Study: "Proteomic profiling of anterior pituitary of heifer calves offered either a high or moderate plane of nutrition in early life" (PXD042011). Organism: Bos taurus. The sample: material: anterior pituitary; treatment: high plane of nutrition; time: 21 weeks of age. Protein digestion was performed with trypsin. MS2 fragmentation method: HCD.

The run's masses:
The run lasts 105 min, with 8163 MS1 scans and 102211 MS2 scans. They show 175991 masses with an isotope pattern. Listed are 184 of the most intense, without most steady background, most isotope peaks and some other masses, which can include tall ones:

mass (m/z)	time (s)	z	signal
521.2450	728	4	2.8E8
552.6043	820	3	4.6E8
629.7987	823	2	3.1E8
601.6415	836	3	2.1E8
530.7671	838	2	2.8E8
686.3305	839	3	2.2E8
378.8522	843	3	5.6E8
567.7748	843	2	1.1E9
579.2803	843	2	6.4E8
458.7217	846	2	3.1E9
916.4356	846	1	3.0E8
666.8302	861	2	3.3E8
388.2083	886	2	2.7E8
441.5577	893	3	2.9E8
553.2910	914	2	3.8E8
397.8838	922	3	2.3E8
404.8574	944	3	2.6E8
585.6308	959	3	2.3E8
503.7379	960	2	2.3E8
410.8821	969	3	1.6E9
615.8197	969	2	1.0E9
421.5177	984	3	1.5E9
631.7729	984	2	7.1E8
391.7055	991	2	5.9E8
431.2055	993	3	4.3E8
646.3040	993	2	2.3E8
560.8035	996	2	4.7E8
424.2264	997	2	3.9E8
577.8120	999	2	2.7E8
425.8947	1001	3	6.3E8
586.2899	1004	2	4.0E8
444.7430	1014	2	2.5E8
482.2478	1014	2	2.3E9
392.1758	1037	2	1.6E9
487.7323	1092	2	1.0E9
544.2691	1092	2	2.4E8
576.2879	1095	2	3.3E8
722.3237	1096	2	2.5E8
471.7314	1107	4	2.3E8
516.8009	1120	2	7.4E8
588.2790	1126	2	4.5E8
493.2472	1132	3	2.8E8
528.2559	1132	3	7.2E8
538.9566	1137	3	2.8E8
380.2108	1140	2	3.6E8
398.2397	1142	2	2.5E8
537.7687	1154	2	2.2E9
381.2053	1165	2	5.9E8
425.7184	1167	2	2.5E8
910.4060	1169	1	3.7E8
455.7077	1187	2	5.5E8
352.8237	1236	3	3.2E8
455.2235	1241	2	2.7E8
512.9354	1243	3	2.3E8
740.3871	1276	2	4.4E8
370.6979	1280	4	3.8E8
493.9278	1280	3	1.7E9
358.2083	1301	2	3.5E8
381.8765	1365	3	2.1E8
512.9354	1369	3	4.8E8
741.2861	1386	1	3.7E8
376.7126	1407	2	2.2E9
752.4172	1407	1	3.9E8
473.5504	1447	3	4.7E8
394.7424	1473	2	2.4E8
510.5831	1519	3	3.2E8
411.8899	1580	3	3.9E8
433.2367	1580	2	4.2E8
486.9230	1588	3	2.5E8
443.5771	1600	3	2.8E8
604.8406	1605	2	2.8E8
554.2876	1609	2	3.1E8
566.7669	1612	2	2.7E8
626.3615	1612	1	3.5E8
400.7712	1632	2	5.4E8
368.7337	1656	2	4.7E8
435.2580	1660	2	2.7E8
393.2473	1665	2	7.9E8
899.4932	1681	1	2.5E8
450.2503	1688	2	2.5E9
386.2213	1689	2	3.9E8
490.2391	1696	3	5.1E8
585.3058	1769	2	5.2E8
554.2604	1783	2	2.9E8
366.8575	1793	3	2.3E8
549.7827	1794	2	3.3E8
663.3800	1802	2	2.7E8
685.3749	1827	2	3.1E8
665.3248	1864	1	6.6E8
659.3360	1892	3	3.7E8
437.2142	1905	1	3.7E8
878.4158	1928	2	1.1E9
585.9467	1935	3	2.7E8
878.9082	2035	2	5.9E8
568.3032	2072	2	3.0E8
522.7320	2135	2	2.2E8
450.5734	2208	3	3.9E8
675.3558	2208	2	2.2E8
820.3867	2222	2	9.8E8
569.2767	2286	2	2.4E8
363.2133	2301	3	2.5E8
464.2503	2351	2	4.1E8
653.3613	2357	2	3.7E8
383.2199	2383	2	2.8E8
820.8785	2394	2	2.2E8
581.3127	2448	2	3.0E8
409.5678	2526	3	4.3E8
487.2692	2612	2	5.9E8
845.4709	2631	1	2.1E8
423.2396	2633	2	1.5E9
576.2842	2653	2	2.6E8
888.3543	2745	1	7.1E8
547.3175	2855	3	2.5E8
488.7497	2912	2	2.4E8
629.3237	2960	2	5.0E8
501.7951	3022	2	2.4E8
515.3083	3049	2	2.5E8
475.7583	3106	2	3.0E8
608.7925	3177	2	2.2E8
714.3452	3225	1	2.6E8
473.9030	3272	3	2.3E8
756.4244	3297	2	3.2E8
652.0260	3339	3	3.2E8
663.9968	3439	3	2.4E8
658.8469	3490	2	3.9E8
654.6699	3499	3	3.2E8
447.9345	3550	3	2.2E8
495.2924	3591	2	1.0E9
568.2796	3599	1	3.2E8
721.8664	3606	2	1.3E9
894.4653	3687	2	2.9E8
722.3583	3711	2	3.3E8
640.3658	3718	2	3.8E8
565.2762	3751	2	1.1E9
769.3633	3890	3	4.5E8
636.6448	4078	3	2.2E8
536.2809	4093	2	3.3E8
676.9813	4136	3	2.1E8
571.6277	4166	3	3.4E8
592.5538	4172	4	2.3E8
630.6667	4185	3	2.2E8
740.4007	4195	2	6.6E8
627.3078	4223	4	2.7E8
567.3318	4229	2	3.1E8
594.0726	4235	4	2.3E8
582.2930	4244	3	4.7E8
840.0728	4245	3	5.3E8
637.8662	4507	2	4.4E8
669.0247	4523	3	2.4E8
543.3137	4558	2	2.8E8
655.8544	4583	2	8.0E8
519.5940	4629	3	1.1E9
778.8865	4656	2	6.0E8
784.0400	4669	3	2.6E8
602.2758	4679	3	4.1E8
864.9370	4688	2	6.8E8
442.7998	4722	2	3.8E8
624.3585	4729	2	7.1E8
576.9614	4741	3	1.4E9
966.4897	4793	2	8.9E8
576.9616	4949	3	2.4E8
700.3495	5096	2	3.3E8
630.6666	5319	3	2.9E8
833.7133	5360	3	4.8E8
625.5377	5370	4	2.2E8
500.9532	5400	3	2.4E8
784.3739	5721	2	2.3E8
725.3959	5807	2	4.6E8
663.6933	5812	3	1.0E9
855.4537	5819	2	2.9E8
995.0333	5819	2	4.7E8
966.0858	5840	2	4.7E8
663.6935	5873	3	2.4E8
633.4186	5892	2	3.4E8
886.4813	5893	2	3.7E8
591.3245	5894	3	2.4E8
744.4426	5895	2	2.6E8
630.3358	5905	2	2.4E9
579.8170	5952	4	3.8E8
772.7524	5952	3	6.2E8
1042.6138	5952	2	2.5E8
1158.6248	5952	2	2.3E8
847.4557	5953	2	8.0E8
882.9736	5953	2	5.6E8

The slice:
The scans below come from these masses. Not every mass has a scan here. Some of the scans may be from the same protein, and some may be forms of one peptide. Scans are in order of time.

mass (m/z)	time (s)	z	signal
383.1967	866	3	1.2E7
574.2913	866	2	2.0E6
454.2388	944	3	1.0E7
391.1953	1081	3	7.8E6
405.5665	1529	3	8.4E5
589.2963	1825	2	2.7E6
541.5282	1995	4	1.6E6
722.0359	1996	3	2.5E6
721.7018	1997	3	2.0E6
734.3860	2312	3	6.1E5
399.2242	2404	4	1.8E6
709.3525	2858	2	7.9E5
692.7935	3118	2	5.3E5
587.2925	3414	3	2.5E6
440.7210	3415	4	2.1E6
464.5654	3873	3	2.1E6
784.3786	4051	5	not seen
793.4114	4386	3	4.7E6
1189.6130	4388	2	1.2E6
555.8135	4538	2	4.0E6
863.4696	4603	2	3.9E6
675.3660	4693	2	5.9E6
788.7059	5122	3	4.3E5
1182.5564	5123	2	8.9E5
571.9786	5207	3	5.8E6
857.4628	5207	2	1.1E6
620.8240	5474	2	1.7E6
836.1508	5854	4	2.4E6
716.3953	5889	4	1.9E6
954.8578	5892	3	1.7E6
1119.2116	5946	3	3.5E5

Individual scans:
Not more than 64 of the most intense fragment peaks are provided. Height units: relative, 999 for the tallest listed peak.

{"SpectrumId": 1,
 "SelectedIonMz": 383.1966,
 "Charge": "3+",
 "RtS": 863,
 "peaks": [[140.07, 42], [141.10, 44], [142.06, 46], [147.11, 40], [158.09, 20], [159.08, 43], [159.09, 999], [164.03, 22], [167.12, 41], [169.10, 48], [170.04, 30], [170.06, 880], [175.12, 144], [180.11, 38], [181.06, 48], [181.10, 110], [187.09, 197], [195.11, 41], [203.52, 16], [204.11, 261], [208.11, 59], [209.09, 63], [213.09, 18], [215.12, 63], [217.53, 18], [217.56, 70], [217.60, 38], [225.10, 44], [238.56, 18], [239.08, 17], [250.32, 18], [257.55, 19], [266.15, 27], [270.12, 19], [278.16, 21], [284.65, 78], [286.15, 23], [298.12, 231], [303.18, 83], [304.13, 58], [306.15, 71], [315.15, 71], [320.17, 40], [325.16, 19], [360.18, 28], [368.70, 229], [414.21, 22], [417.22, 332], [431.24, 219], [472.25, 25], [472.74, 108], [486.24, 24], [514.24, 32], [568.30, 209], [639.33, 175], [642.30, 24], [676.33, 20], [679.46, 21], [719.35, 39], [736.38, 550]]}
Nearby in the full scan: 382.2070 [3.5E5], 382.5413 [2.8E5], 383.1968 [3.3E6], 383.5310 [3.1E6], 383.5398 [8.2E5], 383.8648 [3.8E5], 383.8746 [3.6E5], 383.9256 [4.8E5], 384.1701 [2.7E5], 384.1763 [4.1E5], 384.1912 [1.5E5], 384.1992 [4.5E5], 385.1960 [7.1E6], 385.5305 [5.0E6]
Top candidate: WQPPAHQQR 0.99
Source protein: Laminin subunit alpha-2 (LAMA2, F1MMT2)
Fragment annotation:
m/z 141.10: internal-PA-CO
m/z 158.09: y1-NH3
m/z 159.09: imm(W)
m/z 167.12: internal-PP-CO
m/z 169.10: internal-PA
m/z 175.12: y1
m/z 195.11: internal-PP
m/z 266.15: internal-PPA
m/z 284.65: y4++
m/z 298.12: b2-NH3
m/z 303.18: y2
m/z 315.15: b2
m/z 320.17: y5++
m/z 360.18: y6-NH3++
m/z 368.70: y6++
m/z 414.21: y3-NH3
m/z 417.22: y7++
m/z 431.24: y3
m/z 472.74: y8-NH3++
m/z 568.30: y4
m/z 639.33: y5
m/z 719.35: y6-NH3
m/z 736.38: y6

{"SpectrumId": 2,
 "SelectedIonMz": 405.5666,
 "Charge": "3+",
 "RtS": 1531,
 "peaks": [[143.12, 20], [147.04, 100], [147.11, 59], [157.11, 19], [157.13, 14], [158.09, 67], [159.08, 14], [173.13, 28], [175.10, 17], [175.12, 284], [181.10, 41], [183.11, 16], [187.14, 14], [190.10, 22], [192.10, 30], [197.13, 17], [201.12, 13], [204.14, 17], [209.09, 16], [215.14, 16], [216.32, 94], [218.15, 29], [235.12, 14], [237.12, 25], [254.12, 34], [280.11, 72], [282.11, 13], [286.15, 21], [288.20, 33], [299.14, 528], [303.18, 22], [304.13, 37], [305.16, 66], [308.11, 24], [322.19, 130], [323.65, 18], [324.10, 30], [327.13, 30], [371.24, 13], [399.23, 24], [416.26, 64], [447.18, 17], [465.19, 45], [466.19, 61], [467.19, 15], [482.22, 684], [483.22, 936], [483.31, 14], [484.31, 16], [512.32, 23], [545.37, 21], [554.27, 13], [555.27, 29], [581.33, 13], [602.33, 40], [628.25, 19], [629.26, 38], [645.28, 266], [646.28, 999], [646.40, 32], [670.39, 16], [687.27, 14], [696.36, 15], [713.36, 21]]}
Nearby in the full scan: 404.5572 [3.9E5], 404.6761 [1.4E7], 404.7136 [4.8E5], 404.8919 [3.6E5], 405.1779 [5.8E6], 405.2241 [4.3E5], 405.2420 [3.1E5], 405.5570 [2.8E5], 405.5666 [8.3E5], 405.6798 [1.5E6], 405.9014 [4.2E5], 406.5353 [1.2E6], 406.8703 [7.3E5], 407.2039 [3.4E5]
Top candidate: LRELTGELQR 0.90
Source protein: E3 ubiquitin-protein ligase TRIM32 (TRIM32, F6RLZ6)
Fragment annotation:
m/z 157.11: y1-H2O
m/z 158.09: y1-NH3
m/z 175.12: y1
m/z 286.15: y2-NH3
m/z 303.18: y2
m/z 371.24: a3
m/z 399.23: b3
m/z 416.26: y3
m/z 512.32: b4
m/z 602.33: y5
m/z 670.39: b6

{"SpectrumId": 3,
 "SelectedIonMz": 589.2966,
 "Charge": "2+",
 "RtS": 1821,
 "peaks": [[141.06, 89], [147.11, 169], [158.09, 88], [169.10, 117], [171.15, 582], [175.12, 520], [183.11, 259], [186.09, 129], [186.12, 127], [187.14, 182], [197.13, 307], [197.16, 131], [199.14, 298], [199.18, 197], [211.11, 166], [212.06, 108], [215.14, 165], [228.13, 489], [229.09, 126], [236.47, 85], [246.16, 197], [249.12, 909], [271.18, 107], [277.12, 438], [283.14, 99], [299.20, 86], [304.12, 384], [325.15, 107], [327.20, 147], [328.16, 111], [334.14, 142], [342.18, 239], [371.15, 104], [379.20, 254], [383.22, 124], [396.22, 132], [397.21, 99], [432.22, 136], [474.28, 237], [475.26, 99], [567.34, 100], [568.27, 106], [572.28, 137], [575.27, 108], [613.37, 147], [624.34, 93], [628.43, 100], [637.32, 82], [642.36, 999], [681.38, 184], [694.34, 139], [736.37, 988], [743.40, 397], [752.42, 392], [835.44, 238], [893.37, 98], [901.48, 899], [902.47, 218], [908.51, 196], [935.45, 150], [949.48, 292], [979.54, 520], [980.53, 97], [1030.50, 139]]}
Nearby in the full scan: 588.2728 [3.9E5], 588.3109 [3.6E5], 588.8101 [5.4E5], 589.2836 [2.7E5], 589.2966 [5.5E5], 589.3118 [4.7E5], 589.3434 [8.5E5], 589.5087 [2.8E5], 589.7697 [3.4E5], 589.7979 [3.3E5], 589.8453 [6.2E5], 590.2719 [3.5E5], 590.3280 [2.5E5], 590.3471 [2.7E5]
Top candidate: FEGTTPLGEAR 0.99
Source protein: VPS26, retromer complex component B (VPS26B, A0AAA9S6K1)
Fragment annotation:
m/z 158.09: y1-NH3
m/z 175.12: y1
m/z 246.16: y2
m/z 249.12: a2
m/z 277.12: b2
m/z 334.14: b3
m/z 397.21: internal-PLGE
m/z 432.22: y4
m/z 624.34: y6-H2O
m/z 642.36: y6
m/z 743.40: y7
m/z 901.48: y9
m/z 1030.50: y10
Further peaks fit a co-eluting peptide: LNNVFNTQAR, 2+, precursor 588.81. Ions: b2 228.13, b3 342.18, y6 736.37, y7 835.44, y8 949.48

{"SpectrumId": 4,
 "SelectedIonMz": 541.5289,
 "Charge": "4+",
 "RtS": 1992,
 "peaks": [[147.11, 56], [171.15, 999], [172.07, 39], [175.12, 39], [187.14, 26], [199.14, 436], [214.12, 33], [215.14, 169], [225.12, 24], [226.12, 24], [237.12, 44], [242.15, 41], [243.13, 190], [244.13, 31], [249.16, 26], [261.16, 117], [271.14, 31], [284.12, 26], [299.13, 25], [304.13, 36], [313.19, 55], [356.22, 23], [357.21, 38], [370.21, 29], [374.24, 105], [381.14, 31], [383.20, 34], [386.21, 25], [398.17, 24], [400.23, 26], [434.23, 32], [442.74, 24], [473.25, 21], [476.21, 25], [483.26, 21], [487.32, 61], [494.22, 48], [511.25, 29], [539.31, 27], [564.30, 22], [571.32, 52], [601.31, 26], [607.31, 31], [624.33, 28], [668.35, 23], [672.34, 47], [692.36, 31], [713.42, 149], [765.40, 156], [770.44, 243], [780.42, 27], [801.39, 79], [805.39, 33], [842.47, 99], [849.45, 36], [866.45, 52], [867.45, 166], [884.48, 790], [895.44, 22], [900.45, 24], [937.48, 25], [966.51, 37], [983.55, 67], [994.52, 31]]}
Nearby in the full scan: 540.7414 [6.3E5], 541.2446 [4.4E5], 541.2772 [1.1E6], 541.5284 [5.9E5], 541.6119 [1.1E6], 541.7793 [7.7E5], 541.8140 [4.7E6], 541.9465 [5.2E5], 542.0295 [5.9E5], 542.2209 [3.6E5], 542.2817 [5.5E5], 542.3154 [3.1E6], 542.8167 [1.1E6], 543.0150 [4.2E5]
Top candidate: HRIELTVDGNQVEAQSPNR 0.90
Source protein: Laminin subunit alpha-2 (LAMA2, F1MMT2)
Fragment annotation:
m/z 175.12: y1
m/z 237.12: y4++
m/z 386.21: y3
m/z 473.25: y4
m/z 601.31: y5
m/z 672.34: y6
m/z 801.39: y7
m/z 900.45: y8
Further peaks fit a co-eluting peptide: VVNGPEILNK, 2+, precursor 541.81. Ions: y1 147.11, b2 199.14, y2 261.16, b3 313.19, b4 370.21, y3 374.24, y4 487.32, y6 713.42, y7 770.44, y8 884.48, y9 983.55

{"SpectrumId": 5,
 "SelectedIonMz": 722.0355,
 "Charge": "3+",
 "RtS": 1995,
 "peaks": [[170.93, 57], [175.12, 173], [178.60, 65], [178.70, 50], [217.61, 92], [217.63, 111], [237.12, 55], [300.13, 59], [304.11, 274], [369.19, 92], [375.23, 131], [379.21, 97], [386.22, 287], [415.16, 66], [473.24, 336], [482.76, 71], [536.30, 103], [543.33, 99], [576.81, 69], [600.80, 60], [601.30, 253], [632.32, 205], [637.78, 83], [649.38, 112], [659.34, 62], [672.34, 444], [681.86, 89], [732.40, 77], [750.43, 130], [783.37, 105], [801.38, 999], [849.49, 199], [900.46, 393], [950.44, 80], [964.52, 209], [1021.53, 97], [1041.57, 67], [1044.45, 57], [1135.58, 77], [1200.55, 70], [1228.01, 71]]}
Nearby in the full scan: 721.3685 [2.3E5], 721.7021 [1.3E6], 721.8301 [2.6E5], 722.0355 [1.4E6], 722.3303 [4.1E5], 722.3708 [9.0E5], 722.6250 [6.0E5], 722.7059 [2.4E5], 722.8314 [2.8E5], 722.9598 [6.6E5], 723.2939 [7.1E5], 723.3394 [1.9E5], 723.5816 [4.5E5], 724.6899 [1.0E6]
Top candidate: HRIELTVDGNQVEAQSPNR with an M+1 precursor 0.99
Source protein: Laminin subunit alpha-2 (LAMA2, F1MMT2)
Fragment annotation:
m/z 175.12: y1
m/z 300.13: internal-GNQ
m/z 369.19: y3-NH3
m/z 386.22: y3
m/z 415.16: internal-DGNQ
m/z 473.24: y4
m/z 482.76: b8++
m/z 536.30: b4
m/z 601.30: y5
m/z 632.32: b11++
m/z 649.38: b5
m/z 672.34: y6
m/z 681.86: b12++
m/z 732.40: b6-H2O
m/z 750.43: b6
m/z 783.37: y7-H2O
m/z 801.38: y7
m/z 849.49: b7
m/z 900.46: y8
m/z 964.52: b8
m/z 1021.53: b9
m/z 1135.58: b10

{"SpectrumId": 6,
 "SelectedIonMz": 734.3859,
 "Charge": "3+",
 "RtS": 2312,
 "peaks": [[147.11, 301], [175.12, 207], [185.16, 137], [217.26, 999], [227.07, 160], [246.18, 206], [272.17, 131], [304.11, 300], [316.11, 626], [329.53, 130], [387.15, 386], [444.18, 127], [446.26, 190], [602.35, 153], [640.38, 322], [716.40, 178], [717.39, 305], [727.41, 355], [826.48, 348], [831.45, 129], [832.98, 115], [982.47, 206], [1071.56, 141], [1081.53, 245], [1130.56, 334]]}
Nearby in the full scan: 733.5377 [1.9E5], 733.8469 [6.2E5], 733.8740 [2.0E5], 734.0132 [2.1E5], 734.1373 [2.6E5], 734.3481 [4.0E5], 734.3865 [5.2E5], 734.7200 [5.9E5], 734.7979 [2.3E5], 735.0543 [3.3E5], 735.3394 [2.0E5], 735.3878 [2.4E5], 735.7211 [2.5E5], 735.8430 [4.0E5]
Top candidate: RVVLGDSVSTGPSDQTGVAEVK 0.90
Source protein: Guided entry of tail-anchored proteins factor (CAMLG, Q32LF9)
Fragment annotation:
m/z 147.11: y1
m/z 246.18: y2
m/z 446.26: y4
m/z 602.35: y6
m/z 640.38: b6
m/z 727.41: b7
m/z 826.48: b8
m/z 831.45: y8
m/z 1071.56: b11
m/z 1130.56: y11

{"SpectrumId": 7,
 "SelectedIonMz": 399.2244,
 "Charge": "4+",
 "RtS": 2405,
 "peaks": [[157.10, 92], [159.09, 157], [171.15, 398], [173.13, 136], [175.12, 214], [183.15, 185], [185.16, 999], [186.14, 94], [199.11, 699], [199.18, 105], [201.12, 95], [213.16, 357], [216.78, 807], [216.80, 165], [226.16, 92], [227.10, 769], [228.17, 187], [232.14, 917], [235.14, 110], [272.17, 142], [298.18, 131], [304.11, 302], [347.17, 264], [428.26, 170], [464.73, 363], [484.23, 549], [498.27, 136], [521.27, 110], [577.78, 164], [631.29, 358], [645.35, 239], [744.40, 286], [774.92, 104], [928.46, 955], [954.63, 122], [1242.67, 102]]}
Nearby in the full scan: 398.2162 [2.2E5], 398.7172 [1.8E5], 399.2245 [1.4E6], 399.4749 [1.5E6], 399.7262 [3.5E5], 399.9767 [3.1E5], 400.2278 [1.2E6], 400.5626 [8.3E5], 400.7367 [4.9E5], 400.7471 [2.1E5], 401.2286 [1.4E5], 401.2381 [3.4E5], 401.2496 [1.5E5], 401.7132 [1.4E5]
Top candidate: IVVKPEPSLFHDGR 0.99
Source protein: Laminin subunit alpha-2 (LAMA2, F1MMT2)
Fragment annotation:
m/z 173.13: internal-SL-CO
m/z 175.12: y1
m/z 185.16: a2
m/z 199.11: internal-PE-CO
m/z 201.12: internal-SL
m/z 213.16: b2
m/z 226.16: internal-KP
m/z 227.10: internal-PE
m/z 228.17: internal-VK
m/z 232.14: y2
m/z 298.18: internal-PSL
m/z 347.17: y3
m/z 464.73: y8++
m/z 484.23: y4
m/z 577.78: y10++
m/z 631.29: y5
m/z 928.46: y8

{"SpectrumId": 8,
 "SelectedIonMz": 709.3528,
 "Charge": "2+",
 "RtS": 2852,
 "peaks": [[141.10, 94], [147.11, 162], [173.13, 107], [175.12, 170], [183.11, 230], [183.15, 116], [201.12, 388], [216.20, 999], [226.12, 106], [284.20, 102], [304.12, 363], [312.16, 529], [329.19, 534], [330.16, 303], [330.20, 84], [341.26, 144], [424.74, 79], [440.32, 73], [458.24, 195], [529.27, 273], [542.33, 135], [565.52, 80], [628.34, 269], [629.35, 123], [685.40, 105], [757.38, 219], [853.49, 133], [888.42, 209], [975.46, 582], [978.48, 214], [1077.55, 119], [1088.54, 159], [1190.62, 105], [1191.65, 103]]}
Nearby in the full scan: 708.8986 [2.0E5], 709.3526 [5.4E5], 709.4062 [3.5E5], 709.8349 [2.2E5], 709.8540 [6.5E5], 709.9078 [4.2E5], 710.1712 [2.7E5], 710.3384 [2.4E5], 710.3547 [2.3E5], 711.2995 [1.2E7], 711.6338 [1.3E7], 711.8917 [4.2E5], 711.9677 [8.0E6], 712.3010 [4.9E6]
Top candidate: ISEISMEVAEPGR 0.99
Source protein: Laminin subunit alpha-2 (LAMA2, F1MMT2)
Fragment annotation:
m/z 173.13: a2
m/z 175.12: y1
m/z 183.11: b2-H2O
m/z 201.12: b2
m/z 312.16: b3-H2O
m/z 329.19: y3
m/z 330.16: b3
m/z 458.24: y4
m/z 529.27: y5
m/z 628.34: y6
m/z 757.38: y7
m/z 888.42: y8
m/z 975.46: y9
m/z 1088.54: y10

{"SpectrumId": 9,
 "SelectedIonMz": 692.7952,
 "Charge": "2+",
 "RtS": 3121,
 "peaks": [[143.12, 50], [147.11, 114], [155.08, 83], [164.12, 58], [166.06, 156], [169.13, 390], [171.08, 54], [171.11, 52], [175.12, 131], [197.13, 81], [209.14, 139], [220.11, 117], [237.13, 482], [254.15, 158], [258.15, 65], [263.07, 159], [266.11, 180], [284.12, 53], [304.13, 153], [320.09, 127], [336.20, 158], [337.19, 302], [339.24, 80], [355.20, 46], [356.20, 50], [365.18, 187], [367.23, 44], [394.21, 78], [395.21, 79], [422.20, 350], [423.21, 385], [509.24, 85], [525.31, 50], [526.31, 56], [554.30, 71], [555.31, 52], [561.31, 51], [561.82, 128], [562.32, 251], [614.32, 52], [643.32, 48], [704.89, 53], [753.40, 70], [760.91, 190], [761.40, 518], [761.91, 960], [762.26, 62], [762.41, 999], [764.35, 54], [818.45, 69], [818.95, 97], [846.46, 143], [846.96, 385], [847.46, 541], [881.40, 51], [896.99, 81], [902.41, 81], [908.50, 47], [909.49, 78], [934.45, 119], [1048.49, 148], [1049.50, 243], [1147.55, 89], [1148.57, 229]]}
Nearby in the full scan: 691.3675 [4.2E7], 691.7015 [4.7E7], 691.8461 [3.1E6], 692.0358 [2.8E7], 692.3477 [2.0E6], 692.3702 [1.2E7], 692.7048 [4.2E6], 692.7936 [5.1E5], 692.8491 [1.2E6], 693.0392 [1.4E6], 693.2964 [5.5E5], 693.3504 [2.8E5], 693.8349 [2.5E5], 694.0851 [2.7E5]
Top candidate: M[Oxidation]DGMGIEMIDEK 0.90
Source protein: Laminin subunit alpha-2 (LAMA2, F1MMT2)
Fragment annotation:
m/z 147.11: y1
m/z 258.15: y2-H2O
m/z 263.07: b2
m/z 320.09: b3
m/z 764.35: y6
m/z 934.45: y8

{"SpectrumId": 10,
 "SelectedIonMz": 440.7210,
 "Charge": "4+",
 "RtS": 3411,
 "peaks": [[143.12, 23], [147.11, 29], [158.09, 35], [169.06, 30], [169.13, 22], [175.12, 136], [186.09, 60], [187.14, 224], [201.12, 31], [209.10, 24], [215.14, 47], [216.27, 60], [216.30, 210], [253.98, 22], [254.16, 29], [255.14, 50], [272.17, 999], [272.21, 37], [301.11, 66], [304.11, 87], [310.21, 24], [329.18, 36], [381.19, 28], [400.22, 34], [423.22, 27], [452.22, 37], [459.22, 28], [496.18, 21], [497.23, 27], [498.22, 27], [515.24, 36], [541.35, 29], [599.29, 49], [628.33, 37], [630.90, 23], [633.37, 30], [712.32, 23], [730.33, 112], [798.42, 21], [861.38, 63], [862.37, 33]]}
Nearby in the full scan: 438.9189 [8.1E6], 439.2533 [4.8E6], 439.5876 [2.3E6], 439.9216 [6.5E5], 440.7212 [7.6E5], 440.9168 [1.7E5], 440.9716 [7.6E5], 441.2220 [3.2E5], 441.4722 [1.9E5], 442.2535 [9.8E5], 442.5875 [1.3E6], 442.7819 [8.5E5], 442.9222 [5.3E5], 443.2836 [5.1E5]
Top candidate: TLNADLMMFAHKDPR 0.99
Source protein: Laminin subunit alpha-2 (LAMA2, F1MMT2)
Fragment annotation:
m/z 158.09: y1-NH3
m/z 175.12: y1
m/z 186.09: internal-NA
m/z 187.14: a2
m/z 209.10: internal-AH
m/z 215.14: b2
m/z 254.16: y2-H2O
m/z 255.14: y2-NH3
m/z 272.17: y2
m/z 301.11: internal-NAD
m/z 329.18: b3
m/z 381.19: internal-HKD
m/z 400.22: b4
m/z 452.22: internal-AHKD
m/z 497.23: b5-H2O
m/z 498.22: b5-NH3
m/z 515.24: b5
m/z 628.33: b6

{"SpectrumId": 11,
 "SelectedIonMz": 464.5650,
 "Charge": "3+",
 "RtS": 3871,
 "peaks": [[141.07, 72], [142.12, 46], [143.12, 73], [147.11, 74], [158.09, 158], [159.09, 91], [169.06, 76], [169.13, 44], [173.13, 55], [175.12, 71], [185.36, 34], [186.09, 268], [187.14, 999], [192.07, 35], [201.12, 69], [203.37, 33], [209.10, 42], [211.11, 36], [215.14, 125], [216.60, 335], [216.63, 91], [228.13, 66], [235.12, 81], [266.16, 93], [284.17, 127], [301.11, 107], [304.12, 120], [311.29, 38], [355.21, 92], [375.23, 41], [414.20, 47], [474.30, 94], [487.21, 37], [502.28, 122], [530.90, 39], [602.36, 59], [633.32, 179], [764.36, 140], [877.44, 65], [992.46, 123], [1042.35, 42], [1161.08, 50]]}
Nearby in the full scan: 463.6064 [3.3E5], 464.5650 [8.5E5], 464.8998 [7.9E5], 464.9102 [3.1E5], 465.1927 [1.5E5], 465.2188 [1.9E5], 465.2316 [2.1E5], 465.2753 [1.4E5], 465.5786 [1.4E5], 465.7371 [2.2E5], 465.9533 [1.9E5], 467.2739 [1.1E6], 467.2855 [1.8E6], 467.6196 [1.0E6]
Top candidate: TLNADLMMFAHK 0.99
Source protein: Laminin subunit alpha-2 (LAMA2, F1MMT2)
Fragment annotation:
m/z 147.11: y1
m/z 158.09: internal-NA-CO
m/z 186.09: internal-NA
m/z 187.14: a2
m/z 209.10: internal-AH
m/z 215.14: b2
m/z 228.13: internal-LN
m/z 266.16: y2-H2O
m/z 284.17: y2
m/z 301.11: internal-NAD
m/z 355.21: y3
m/z 414.20: internal-LNAD
m/z 487.21: internal-MFAH
m/z 502.28: y4
m/z 633.32: y5
m/z 764.36: y6
m/z 877.44: y7
m/z 992.46: y8

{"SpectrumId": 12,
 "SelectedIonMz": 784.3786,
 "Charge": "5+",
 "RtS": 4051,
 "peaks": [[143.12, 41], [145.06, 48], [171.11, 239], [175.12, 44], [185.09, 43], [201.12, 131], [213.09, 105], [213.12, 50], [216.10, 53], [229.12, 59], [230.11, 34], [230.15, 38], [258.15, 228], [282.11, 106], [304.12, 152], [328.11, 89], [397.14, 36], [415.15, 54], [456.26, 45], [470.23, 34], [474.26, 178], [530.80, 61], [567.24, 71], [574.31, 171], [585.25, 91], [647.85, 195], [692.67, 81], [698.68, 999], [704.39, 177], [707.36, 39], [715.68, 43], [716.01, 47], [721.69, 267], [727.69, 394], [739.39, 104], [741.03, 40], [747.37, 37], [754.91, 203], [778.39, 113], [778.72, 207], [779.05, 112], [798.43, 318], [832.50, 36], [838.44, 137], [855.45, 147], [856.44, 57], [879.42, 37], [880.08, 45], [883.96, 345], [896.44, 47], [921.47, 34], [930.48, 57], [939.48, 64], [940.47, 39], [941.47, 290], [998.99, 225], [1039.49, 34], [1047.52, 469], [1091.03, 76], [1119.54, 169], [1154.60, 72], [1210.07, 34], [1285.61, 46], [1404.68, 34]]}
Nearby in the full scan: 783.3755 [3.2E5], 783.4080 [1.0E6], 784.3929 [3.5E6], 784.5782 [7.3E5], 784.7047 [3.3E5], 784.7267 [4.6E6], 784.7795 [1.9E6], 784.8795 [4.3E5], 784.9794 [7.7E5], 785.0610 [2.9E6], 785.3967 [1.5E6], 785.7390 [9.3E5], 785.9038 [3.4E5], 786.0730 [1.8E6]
Top candidate: DLARPGEVTQSQAFDFEFTHVEKPYESYTGQNVK 0.90
Source protein: VPS26, retromer complex component B (VPS26B, A0AAA9S6K1)
Fragment annotation:
m/z 201.12: a2
m/z 229.12: b2
m/z 456.26: b4
m/z 707.36: y12++
m/z 739.39: b7
m/z 838.44: b8
m/z 879.42: y22+++
m/z 896.44: y8
m/z 921.47: b9-H2O
m/z 939.48: b9
m/z 940.47: y16++
m/z 1154.60: b11
m/z 1285.61: y11

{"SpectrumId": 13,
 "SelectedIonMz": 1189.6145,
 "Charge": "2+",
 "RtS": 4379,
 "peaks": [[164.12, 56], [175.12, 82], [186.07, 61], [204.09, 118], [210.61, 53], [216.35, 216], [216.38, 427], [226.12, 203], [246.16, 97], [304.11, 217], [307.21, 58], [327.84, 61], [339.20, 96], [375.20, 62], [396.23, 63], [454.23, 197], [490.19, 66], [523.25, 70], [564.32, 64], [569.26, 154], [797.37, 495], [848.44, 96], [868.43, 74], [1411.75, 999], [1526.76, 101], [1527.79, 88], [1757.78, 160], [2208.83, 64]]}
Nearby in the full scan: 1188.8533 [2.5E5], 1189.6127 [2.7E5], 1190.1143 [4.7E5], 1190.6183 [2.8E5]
Top candidate: VAPQLDDLDPPQQISISSVEAR 0.90
Source protein: Laminin subunit alpha-2 (LAMA2, F1MMT2)
Fragment annotation:
m/z 175.12: y1
m/z 246.16: y2
m/z 339.20: internal-PQL
m/z 375.20: y3
m/z 396.23: b4
m/z 454.23: internal-PQLD
m/z 569.26: internal-PQLDD
m/z 848.44: y8
m/z 1411.75: y13
m/z 1526.76: y14

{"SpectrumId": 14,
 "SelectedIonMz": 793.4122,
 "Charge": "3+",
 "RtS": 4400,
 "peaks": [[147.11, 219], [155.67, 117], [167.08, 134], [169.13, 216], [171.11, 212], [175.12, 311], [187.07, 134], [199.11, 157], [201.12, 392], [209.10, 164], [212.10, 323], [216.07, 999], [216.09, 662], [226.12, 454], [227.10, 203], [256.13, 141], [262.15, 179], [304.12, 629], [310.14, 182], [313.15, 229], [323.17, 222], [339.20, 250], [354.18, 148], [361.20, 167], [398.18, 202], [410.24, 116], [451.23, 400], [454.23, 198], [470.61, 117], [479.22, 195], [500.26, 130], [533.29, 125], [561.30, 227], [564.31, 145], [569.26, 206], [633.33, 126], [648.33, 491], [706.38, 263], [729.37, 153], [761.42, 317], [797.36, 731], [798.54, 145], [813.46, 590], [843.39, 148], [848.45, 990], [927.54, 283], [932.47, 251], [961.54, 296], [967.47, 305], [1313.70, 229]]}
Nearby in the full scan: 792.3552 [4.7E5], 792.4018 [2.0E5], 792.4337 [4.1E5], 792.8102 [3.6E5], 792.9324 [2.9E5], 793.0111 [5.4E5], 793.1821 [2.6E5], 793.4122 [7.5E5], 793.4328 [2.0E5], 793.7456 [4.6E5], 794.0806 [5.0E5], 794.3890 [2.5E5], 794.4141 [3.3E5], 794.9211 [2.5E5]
Top candidate: VAPQLDDLDPPQQISISSVEAR 0.90
Source protein: Laminin subunit alpha-2 (LAMA2, F1MMT2)
Fragment annotation:
m/z 171.11: b2
m/z 175.12: y1
m/z 310.14: internal-DPP
m/z 323.17: internal-PPQ
m/z 339.20: internal-PQL
m/z 354.18: internal-PQQ
m/z 410.24: internal-APQL
m/z 451.23: internal-PPQQ
m/z 454.23: internal-PQLD
m/z 561.30: y5
m/z 569.26: internal-PQLDD
m/z 648.33: y6
m/z 706.38: y13++
m/z 761.42: y7
m/z 848.45: y8
m/z 961.54: y9
m/z 967.47: b9

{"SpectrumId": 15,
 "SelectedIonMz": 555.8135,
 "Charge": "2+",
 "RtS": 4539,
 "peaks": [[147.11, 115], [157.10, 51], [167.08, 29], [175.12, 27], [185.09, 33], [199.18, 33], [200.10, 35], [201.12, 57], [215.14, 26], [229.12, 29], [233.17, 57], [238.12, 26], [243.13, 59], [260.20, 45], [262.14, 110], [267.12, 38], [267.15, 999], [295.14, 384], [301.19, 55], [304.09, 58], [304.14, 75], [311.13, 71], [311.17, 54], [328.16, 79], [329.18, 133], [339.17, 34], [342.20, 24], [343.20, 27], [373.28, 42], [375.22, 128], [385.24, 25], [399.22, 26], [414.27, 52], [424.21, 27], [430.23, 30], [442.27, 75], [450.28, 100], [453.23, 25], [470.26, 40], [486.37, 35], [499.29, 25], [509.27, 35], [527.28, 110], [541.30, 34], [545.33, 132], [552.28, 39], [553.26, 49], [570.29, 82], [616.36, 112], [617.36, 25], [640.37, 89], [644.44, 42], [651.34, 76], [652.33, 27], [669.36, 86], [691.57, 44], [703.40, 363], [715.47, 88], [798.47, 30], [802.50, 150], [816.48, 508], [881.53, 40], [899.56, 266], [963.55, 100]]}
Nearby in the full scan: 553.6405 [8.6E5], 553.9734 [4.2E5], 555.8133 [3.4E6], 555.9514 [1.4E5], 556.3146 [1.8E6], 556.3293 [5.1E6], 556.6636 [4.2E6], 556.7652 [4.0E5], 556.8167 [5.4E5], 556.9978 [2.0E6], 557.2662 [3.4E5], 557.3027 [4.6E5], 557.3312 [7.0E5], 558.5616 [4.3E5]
Top candidate: FFLSAGLIDK 0.99
Source protein: TMEM43 protein (TMEM43, A6QQR5)
Fragment annotation:
m/z 147.11: y1
m/z 201.12: internal-LS
m/z 229.12: internal-ID
m/z 262.14: y2
m/z 267.15: a2
m/z 295.14: b2
m/z 329.18: internal-LSAG
m/z 342.20: internal-LID
m/z 343.20: y7-H2O++
m/z 375.22: y3
m/z 399.22: internal-GLID
m/z 545.33: y5
m/z 616.36: y6
m/z 703.40: y7
m/z 798.47: y8-H2O
m/z 816.48: y8
m/z 963.55: y9
Further peaks fit a co-eluting peptide: QAQIEVVPSASALIIK, 3+, precursor 556.33. Ions: b2 200.10, y2 260.20, b3 328.16, y3 373.28, y4 486.37, b5 570.29, y6 644.44, b6 669.36, y7 715.47, y8 802.50, y9 899.56

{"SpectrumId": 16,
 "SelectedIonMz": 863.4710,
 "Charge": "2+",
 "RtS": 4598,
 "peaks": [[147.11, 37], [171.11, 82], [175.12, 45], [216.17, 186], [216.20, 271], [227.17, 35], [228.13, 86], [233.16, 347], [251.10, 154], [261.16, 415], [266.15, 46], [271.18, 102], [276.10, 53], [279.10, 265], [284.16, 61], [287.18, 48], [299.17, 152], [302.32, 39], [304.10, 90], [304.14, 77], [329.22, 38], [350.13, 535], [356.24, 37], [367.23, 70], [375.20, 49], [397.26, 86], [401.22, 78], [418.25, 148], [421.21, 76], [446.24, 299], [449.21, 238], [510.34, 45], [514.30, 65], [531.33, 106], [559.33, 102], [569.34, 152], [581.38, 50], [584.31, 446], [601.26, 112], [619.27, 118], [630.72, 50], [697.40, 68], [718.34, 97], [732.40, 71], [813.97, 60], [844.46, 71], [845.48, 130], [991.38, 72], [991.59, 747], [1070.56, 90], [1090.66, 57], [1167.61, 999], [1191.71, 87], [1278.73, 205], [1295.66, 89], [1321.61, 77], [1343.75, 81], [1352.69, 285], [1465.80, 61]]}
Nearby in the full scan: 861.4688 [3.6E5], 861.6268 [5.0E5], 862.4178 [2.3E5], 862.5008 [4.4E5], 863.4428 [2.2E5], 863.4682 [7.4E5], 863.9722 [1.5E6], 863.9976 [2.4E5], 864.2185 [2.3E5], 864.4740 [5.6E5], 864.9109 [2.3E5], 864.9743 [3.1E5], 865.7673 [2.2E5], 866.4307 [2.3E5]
Top candidate: LFIGGAPPEFQPSPLR 0.99
Source protein: Laminin subunit alpha-2 (LAMA2, F1MMT2)
Fragment annotation:
m/z 175.12: y1
m/z 228.13: internal-IGG
m/z 233.16: a2
m/z 261.16: b2
m/z 266.15: internal-APP
m/z 271.18: y2-NH3
m/z 299.17: internal-IGGA
m/z 356.24: b3-H2O
m/z 375.20: internal-FIGG
m/z 531.33: a6
m/z 559.33: b6
m/z 569.34: y5
m/z 584.31: y10++
m/z 697.40: y6
m/z 844.46: y7
m/z 1070.56: y9
m/z 1167.61: y10
m/z 1295.66: y12
m/z 1352.69: y13
m/z 1465.80: y14

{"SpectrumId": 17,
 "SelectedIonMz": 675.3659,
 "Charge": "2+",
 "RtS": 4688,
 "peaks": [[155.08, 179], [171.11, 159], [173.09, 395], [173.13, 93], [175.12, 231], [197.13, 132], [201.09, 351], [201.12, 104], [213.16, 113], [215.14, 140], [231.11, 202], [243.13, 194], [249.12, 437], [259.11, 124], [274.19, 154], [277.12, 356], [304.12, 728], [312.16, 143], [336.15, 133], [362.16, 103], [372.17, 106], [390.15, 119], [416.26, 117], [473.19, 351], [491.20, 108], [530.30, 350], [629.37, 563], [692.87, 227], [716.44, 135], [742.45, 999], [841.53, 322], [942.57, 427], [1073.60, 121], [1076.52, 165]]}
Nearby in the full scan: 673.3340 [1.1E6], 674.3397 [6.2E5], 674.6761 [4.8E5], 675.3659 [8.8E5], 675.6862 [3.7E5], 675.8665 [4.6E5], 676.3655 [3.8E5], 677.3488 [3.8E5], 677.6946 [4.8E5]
Top candidate: EFMTVLVNLQR 0.99
Source protein: Laminin subunit alpha-2 (LAMA2, F1MMT2)
Fragment annotation:
m/z 173.13: internal-TV-CO
m/z 175.12: y1
m/z 201.12: internal-TV
m/z 213.16: internal-VL
m/z 249.12: a2
m/z 277.12: b2
m/z 390.15: b3-H2O
m/z 416.26: y3
m/z 491.20: b4-H2O
m/z 530.30: y4
m/z 629.37: y5
m/z 742.45: y6
m/z 841.53: y7
m/z 942.57: y8
m/z 1073.60: y9

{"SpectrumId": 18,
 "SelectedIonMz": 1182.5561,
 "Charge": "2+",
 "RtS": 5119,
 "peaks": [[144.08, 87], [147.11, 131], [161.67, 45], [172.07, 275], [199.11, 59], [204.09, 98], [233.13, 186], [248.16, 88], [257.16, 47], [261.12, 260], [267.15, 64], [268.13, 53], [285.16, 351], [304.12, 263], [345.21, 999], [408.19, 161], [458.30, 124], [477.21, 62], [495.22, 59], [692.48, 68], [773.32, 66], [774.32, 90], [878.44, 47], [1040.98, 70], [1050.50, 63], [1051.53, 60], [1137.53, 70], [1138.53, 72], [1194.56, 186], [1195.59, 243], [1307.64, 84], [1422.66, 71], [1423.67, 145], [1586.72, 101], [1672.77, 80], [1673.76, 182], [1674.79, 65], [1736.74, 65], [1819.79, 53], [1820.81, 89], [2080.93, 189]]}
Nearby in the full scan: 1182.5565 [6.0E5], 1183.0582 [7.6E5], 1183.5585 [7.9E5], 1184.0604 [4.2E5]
Top candidate: NGLPYFSYDLGSGDTSTMIPTK 0.99
Source protein: Laminin subunit alpha-2 (LAMA2, F1MMT2)
Fragment annotation:
m/z 144.08: a2
m/z 147.11: y1
m/z 172.07: b2
m/z 199.11: internal-PT
m/z 233.13: internal-PY-CO
m/z 248.16: y2
m/z 257.16: a3
m/z 261.12: internal-PY
m/z 267.15: b3-H2O
m/z 268.13: b3-NH3
m/z 285.16: b3
m/z 345.21: y3
m/z 408.19: internal-PYF
m/z 458.30: y4
m/z 495.22: internal-PYFS
m/z 773.32: internal-PYFSYD
m/z 1050.50: y10
m/z 1137.53: y11
m/z 1138.53: y11 M+1
m/z 1194.56: y12
m/z 1307.64: y13
m/z 1422.66: y14
m/z 1672.77: y16

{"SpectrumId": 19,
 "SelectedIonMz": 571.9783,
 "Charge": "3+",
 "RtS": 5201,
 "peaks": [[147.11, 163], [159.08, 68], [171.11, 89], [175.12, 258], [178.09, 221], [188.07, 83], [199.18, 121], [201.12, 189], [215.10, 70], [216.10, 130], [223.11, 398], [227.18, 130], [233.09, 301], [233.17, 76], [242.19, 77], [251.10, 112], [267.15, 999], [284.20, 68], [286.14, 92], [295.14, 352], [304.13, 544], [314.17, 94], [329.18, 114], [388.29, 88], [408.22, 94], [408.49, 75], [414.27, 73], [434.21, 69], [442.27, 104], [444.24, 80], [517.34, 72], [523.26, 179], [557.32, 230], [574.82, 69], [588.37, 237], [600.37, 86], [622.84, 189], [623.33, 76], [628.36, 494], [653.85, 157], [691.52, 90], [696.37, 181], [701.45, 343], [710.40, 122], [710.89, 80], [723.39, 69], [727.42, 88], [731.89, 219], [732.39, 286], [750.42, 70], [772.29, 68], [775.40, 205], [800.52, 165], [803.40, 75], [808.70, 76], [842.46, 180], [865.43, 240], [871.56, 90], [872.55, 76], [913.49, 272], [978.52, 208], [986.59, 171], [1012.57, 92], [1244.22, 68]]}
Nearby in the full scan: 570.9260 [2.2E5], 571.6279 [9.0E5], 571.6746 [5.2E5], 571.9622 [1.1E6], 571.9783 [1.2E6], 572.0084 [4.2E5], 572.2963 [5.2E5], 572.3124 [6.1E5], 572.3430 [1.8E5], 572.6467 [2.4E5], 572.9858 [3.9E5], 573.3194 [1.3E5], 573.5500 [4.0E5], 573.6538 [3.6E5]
Compared with scan 15, the neutral mass is about 603.30 Da heavier. Recurring here: scan 15's b2 and y1. Shifted by that mass: scan 15's y2 to 865.43 (y7 here), y3 to 978.52 (y8 here).
Top candidate: FFLSAGLIDKVDNFK 0.99
Source protein: TMEM43 protein (TMEM43, A6QQR5)
Fragment annotation:
m/z 147.11: y1
m/z 216.10: internal-SAG
m/z 267.15: a2
m/z 284.20: internal-GLI
m/z 295.14: b2
m/z 329.18: internal-LSAG
m/z 408.22: b3
m/z 523.26: y4
m/z 574.82: y10++
m/z 623.33: b6
m/z 653.85: b12++
m/z 710.40: y13++
m/z 750.42: y6
m/z 775.40: b14-H2O++
m/z 865.43: y7
m/z 978.52: y8

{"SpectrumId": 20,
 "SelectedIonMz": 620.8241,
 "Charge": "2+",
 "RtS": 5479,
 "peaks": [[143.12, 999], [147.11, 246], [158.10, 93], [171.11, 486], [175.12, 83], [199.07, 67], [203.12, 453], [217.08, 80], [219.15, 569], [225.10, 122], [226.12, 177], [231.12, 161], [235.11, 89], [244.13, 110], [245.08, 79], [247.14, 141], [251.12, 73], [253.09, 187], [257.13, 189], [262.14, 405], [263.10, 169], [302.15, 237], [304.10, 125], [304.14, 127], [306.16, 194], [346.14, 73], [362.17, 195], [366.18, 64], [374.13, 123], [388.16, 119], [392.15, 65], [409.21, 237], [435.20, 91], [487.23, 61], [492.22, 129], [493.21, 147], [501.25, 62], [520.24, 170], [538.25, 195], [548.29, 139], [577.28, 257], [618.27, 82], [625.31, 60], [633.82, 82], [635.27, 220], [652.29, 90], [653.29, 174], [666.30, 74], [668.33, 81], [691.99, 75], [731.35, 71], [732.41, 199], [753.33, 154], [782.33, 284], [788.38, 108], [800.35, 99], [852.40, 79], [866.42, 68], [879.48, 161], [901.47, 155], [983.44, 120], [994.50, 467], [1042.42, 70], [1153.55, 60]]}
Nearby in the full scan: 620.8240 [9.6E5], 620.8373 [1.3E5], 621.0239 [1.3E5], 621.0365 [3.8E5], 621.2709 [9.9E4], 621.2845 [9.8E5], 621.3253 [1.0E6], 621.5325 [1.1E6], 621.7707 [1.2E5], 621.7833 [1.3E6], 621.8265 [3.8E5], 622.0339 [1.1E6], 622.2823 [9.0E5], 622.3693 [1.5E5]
Top candidate: FVDFLAIEMR 0.99
Source protein: Laminin subunit alpha-2 (LAMA2, F1MMT2)
Fragment annotation:
m/z 175.12: y1
m/z 219.15: a2
m/z 247.14: b2
m/z 306.16: y2
m/z 362.17: b3
m/z 435.20: y3
m/z 548.29: y4
m/z 732.41: y6
m/z 879.48: y7
m/z 994.50: y8

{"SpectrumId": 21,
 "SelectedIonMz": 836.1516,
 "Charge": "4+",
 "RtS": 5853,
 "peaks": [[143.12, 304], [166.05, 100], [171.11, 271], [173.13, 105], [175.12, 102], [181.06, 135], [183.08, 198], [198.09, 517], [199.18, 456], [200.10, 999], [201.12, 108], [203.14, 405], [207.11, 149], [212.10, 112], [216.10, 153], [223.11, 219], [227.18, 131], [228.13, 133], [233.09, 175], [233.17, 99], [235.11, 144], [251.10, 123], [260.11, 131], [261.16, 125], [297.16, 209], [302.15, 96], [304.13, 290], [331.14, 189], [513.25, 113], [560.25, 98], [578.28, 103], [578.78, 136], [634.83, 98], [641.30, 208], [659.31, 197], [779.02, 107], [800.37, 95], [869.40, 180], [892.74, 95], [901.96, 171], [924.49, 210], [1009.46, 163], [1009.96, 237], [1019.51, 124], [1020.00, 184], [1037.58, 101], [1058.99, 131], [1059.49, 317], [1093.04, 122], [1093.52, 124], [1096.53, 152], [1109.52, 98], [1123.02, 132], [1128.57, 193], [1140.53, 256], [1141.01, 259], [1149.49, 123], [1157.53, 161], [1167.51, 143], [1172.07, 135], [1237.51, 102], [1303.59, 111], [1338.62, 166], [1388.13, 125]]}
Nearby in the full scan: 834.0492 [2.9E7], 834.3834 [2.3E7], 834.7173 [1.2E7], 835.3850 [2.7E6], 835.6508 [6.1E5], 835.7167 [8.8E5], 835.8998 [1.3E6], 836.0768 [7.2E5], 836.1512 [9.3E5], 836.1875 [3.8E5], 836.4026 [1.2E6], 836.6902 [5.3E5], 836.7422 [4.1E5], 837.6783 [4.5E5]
Top candidate: AQMQTVPNAGHWVHSDRPQDFMAAVQSFLA with an M+2 precursor 0.60
Source protein: sn-1-specific diacylglycerol lipase ABHD11 (ABHD11, Q3SZ73), if the peptide is right
Fragment annotation:
m/z 183.08: b2-NH3
m/z 200.10: b2
m/z 203.14: y2
m/z 331.14: b3
m/z 560.25: b5
m/z 641.30: b6-H2O
m/z 659.31: b6
m/z 892.74: b24+++
m/z 1303.59: b12-H2O
m/z 1338.62: b24++
m/z 1388.13: b25++

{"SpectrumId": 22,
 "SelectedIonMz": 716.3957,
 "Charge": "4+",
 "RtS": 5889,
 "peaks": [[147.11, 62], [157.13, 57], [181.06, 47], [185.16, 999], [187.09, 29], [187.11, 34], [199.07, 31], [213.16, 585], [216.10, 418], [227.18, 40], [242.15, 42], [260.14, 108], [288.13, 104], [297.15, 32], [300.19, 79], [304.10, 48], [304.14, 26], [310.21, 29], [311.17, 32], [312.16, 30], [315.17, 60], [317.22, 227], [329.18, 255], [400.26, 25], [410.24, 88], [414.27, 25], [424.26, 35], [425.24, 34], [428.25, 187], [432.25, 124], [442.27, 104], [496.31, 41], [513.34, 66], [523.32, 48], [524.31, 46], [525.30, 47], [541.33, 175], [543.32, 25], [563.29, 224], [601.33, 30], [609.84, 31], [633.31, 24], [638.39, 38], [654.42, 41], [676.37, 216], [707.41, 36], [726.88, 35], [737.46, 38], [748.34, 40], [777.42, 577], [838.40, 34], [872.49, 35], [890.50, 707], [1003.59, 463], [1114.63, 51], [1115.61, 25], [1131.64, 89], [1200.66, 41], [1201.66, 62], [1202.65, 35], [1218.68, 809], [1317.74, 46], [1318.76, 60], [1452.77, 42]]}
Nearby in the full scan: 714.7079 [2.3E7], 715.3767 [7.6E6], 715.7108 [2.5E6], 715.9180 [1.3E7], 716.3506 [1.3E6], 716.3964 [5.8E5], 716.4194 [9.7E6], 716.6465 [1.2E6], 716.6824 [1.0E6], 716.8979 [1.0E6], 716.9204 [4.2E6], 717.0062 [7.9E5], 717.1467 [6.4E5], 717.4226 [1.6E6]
Top candidate: TWVTLKPEQTILPLVDEALQHTTTK 0.90
Source protein: Laminin subunit alpha-2 (LAMA2, F1MMT2)
Fragment annotation:
m/z 147.11: y1
m/z 260.14: a2
m/z 288.13: b2
m/z 432.25: y4-H2O
m/z 563.29: y10-H2O++
m/z 601.33: b5
m/z 726.88: y13++
m/z 872.49: b23+++
m/z 890.50: y16++
m/z 1131.64: y20++
m/z 1452.77: y13

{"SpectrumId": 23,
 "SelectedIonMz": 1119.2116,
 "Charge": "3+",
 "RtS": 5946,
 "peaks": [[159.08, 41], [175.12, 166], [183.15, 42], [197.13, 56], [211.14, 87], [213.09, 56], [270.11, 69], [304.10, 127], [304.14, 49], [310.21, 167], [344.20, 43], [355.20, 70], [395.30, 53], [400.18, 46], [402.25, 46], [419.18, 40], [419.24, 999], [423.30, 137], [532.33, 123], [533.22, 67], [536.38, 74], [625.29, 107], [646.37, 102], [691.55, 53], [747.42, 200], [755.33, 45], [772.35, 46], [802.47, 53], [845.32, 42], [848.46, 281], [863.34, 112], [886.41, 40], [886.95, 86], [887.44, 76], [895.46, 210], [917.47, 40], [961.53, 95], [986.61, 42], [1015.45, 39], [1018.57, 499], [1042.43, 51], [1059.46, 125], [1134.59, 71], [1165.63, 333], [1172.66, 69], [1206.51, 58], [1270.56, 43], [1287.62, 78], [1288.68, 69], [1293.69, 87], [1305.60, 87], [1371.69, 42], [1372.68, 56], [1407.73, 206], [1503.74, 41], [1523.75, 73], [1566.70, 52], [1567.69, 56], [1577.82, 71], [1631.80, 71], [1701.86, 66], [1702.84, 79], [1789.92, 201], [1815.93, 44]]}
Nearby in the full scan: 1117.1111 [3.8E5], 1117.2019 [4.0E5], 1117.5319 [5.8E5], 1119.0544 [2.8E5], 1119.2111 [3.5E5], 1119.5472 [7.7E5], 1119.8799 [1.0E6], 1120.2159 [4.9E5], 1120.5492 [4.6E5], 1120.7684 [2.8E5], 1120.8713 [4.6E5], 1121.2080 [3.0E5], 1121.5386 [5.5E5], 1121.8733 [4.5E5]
Top candidate: ASTSADTNDPVFVGGFPDGLNQFGLTTNIPFR 0.99
Source protein: Laminin subunit alpha-2 (LAMA2, F1MMT2)
Fragment annotation:
m/z 159.08: b2
m/z 175.12: y1
m/z 183.15: internal-IP-CO
m/z 197.13: internal-PV
m/z 211.14: internal-IP
m/z 213.09: internal-DP
m/z 270.11: internal-PDG
m/z 344.20: internal-PVF
m/z 400.18: b5-H2O
m/z 419.24: y3
m/z 532.33: y4
m/z 533.22: b6
m/z 625.29: internal-PDGLNQ
m/z 646.37: y5
m/z 747.42: y6
m/z 845.32: b9-H2O
m/z 848.46: y7
m/z 863.34: b9
m/z 886.95: y16-NH3++
m/z 895.46: y16++
m/z 961.53: y8
m/z 1018.57: y9
m/z 1042.43: b11-NH3
m/z 1059.46: b11
m/z 1165.63: y10
m/z 1206.51: b12
m/z 1293.69: y11
m/z 1305.60: b13
m/z 1407.73: y12
m/z 1566.70: b16
m/z 1577.82: y14
m/z 1789.92: y16

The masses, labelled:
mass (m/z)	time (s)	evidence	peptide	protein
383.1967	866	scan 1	WQPPAHQQR	LAMA2
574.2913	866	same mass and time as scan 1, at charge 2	WQPPAHQQR	LAMA2
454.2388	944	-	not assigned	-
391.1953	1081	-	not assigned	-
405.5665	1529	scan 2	LRELTGELQR	TRIM32
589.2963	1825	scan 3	FEGTTPLGEAR	VPS26B
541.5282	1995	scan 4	HRIELTVDGNQVEAQSPNR	LAMA2
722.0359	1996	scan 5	HRIELTVDGNQVEAQSPNR with an M+1 precursor	LAMA2
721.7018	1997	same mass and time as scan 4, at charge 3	HRIELTVDGNQVEAQSPNR	LAMA2
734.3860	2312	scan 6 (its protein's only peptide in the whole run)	RVVLGDSVSTGPSDQTGVAEVK	CAMLG (rests on one peptide)
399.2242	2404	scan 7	IVVKPEPSLFHDGR	LAMA2
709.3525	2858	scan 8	ISEISMEVAEPGR	LAMA2
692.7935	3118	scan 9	M[Oxidation]DGMGIEMIDEK	LAMA2
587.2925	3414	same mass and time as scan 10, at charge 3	TLNADLMMFAHKDPR	LAMA2
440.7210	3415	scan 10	TLNADLMMFAHKDPR	LAMA2
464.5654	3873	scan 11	TLNADLMMFAHK	LAMA2
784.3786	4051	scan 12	DLARPGEVTQSQAFDFEFTHVEKPYESYTGQNVK	VPS26B
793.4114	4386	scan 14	VAPQLDDLDPPQQISISSVEAR	LAMA2
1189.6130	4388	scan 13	VAPQLDDLDPPQQISISSVEAR	LAMA2
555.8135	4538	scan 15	FFLSAGLIDK	TMEM43
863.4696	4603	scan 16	LFIGGAPPEFQPSPLR	LAMA2
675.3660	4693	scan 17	EFMTVLVNLQR	LAMA2
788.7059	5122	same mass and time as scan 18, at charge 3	NGLPYFSYDLGSGDTSTMIPTK	LAMA2
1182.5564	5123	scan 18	NGLPYFSYDLGSGDTSTMIPTK	LAMA2
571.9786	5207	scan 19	FFLSAGLIDKVDNFK	TMEM43
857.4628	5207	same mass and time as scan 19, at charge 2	FFLSAGLIDKVDNFK	TMEM43
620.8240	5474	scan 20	FVDFLAIEMR	LAMA2
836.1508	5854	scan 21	AQMQTVPNAGHWVHSDRPQDFMAAVQSFLA with an M+2 precursor (uncertain)	ABHD11, if the peptide is right
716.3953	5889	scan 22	TWVTLKPEQTILPLVDEALQHTTTK	LAMA2
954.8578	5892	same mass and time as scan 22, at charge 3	TWVTLKPEQTILPLVDEALQHTTTK	LAMA2
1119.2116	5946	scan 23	ASTSADTNDPVFVGGFPDGLNQFGLTTNIPFR	LAMA2

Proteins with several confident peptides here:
- Scans 1, 4, 5, 7, 8, 9, 10, 11, 13, 14, 16, 17, 18, 20, 22 and 23: 14 peptides of Laminin subunit alpha-2 (LAMA2, F1MMT2). These scans cover residues 35-43, 256-270, 560-581, 679-689, 1190-1214, 1360-1372, 2195-2204, 2609-2622, 2660-2675, 2820-2841, 2985-2996 and 3035-3085 of its 3122 residues.
- Scans 3 and 12: 2 peptides of VPS26, retromer complex component B (VPS26B, A0AAA9S6K1). These scans cover residues 92-125 and 314-324 of its 364 residues.
- Scans 15 and 19: 2 peptides of TMEM43 protein (TMEM43, A6QQR5). These scans cover residues 190-204 of its 400 residues.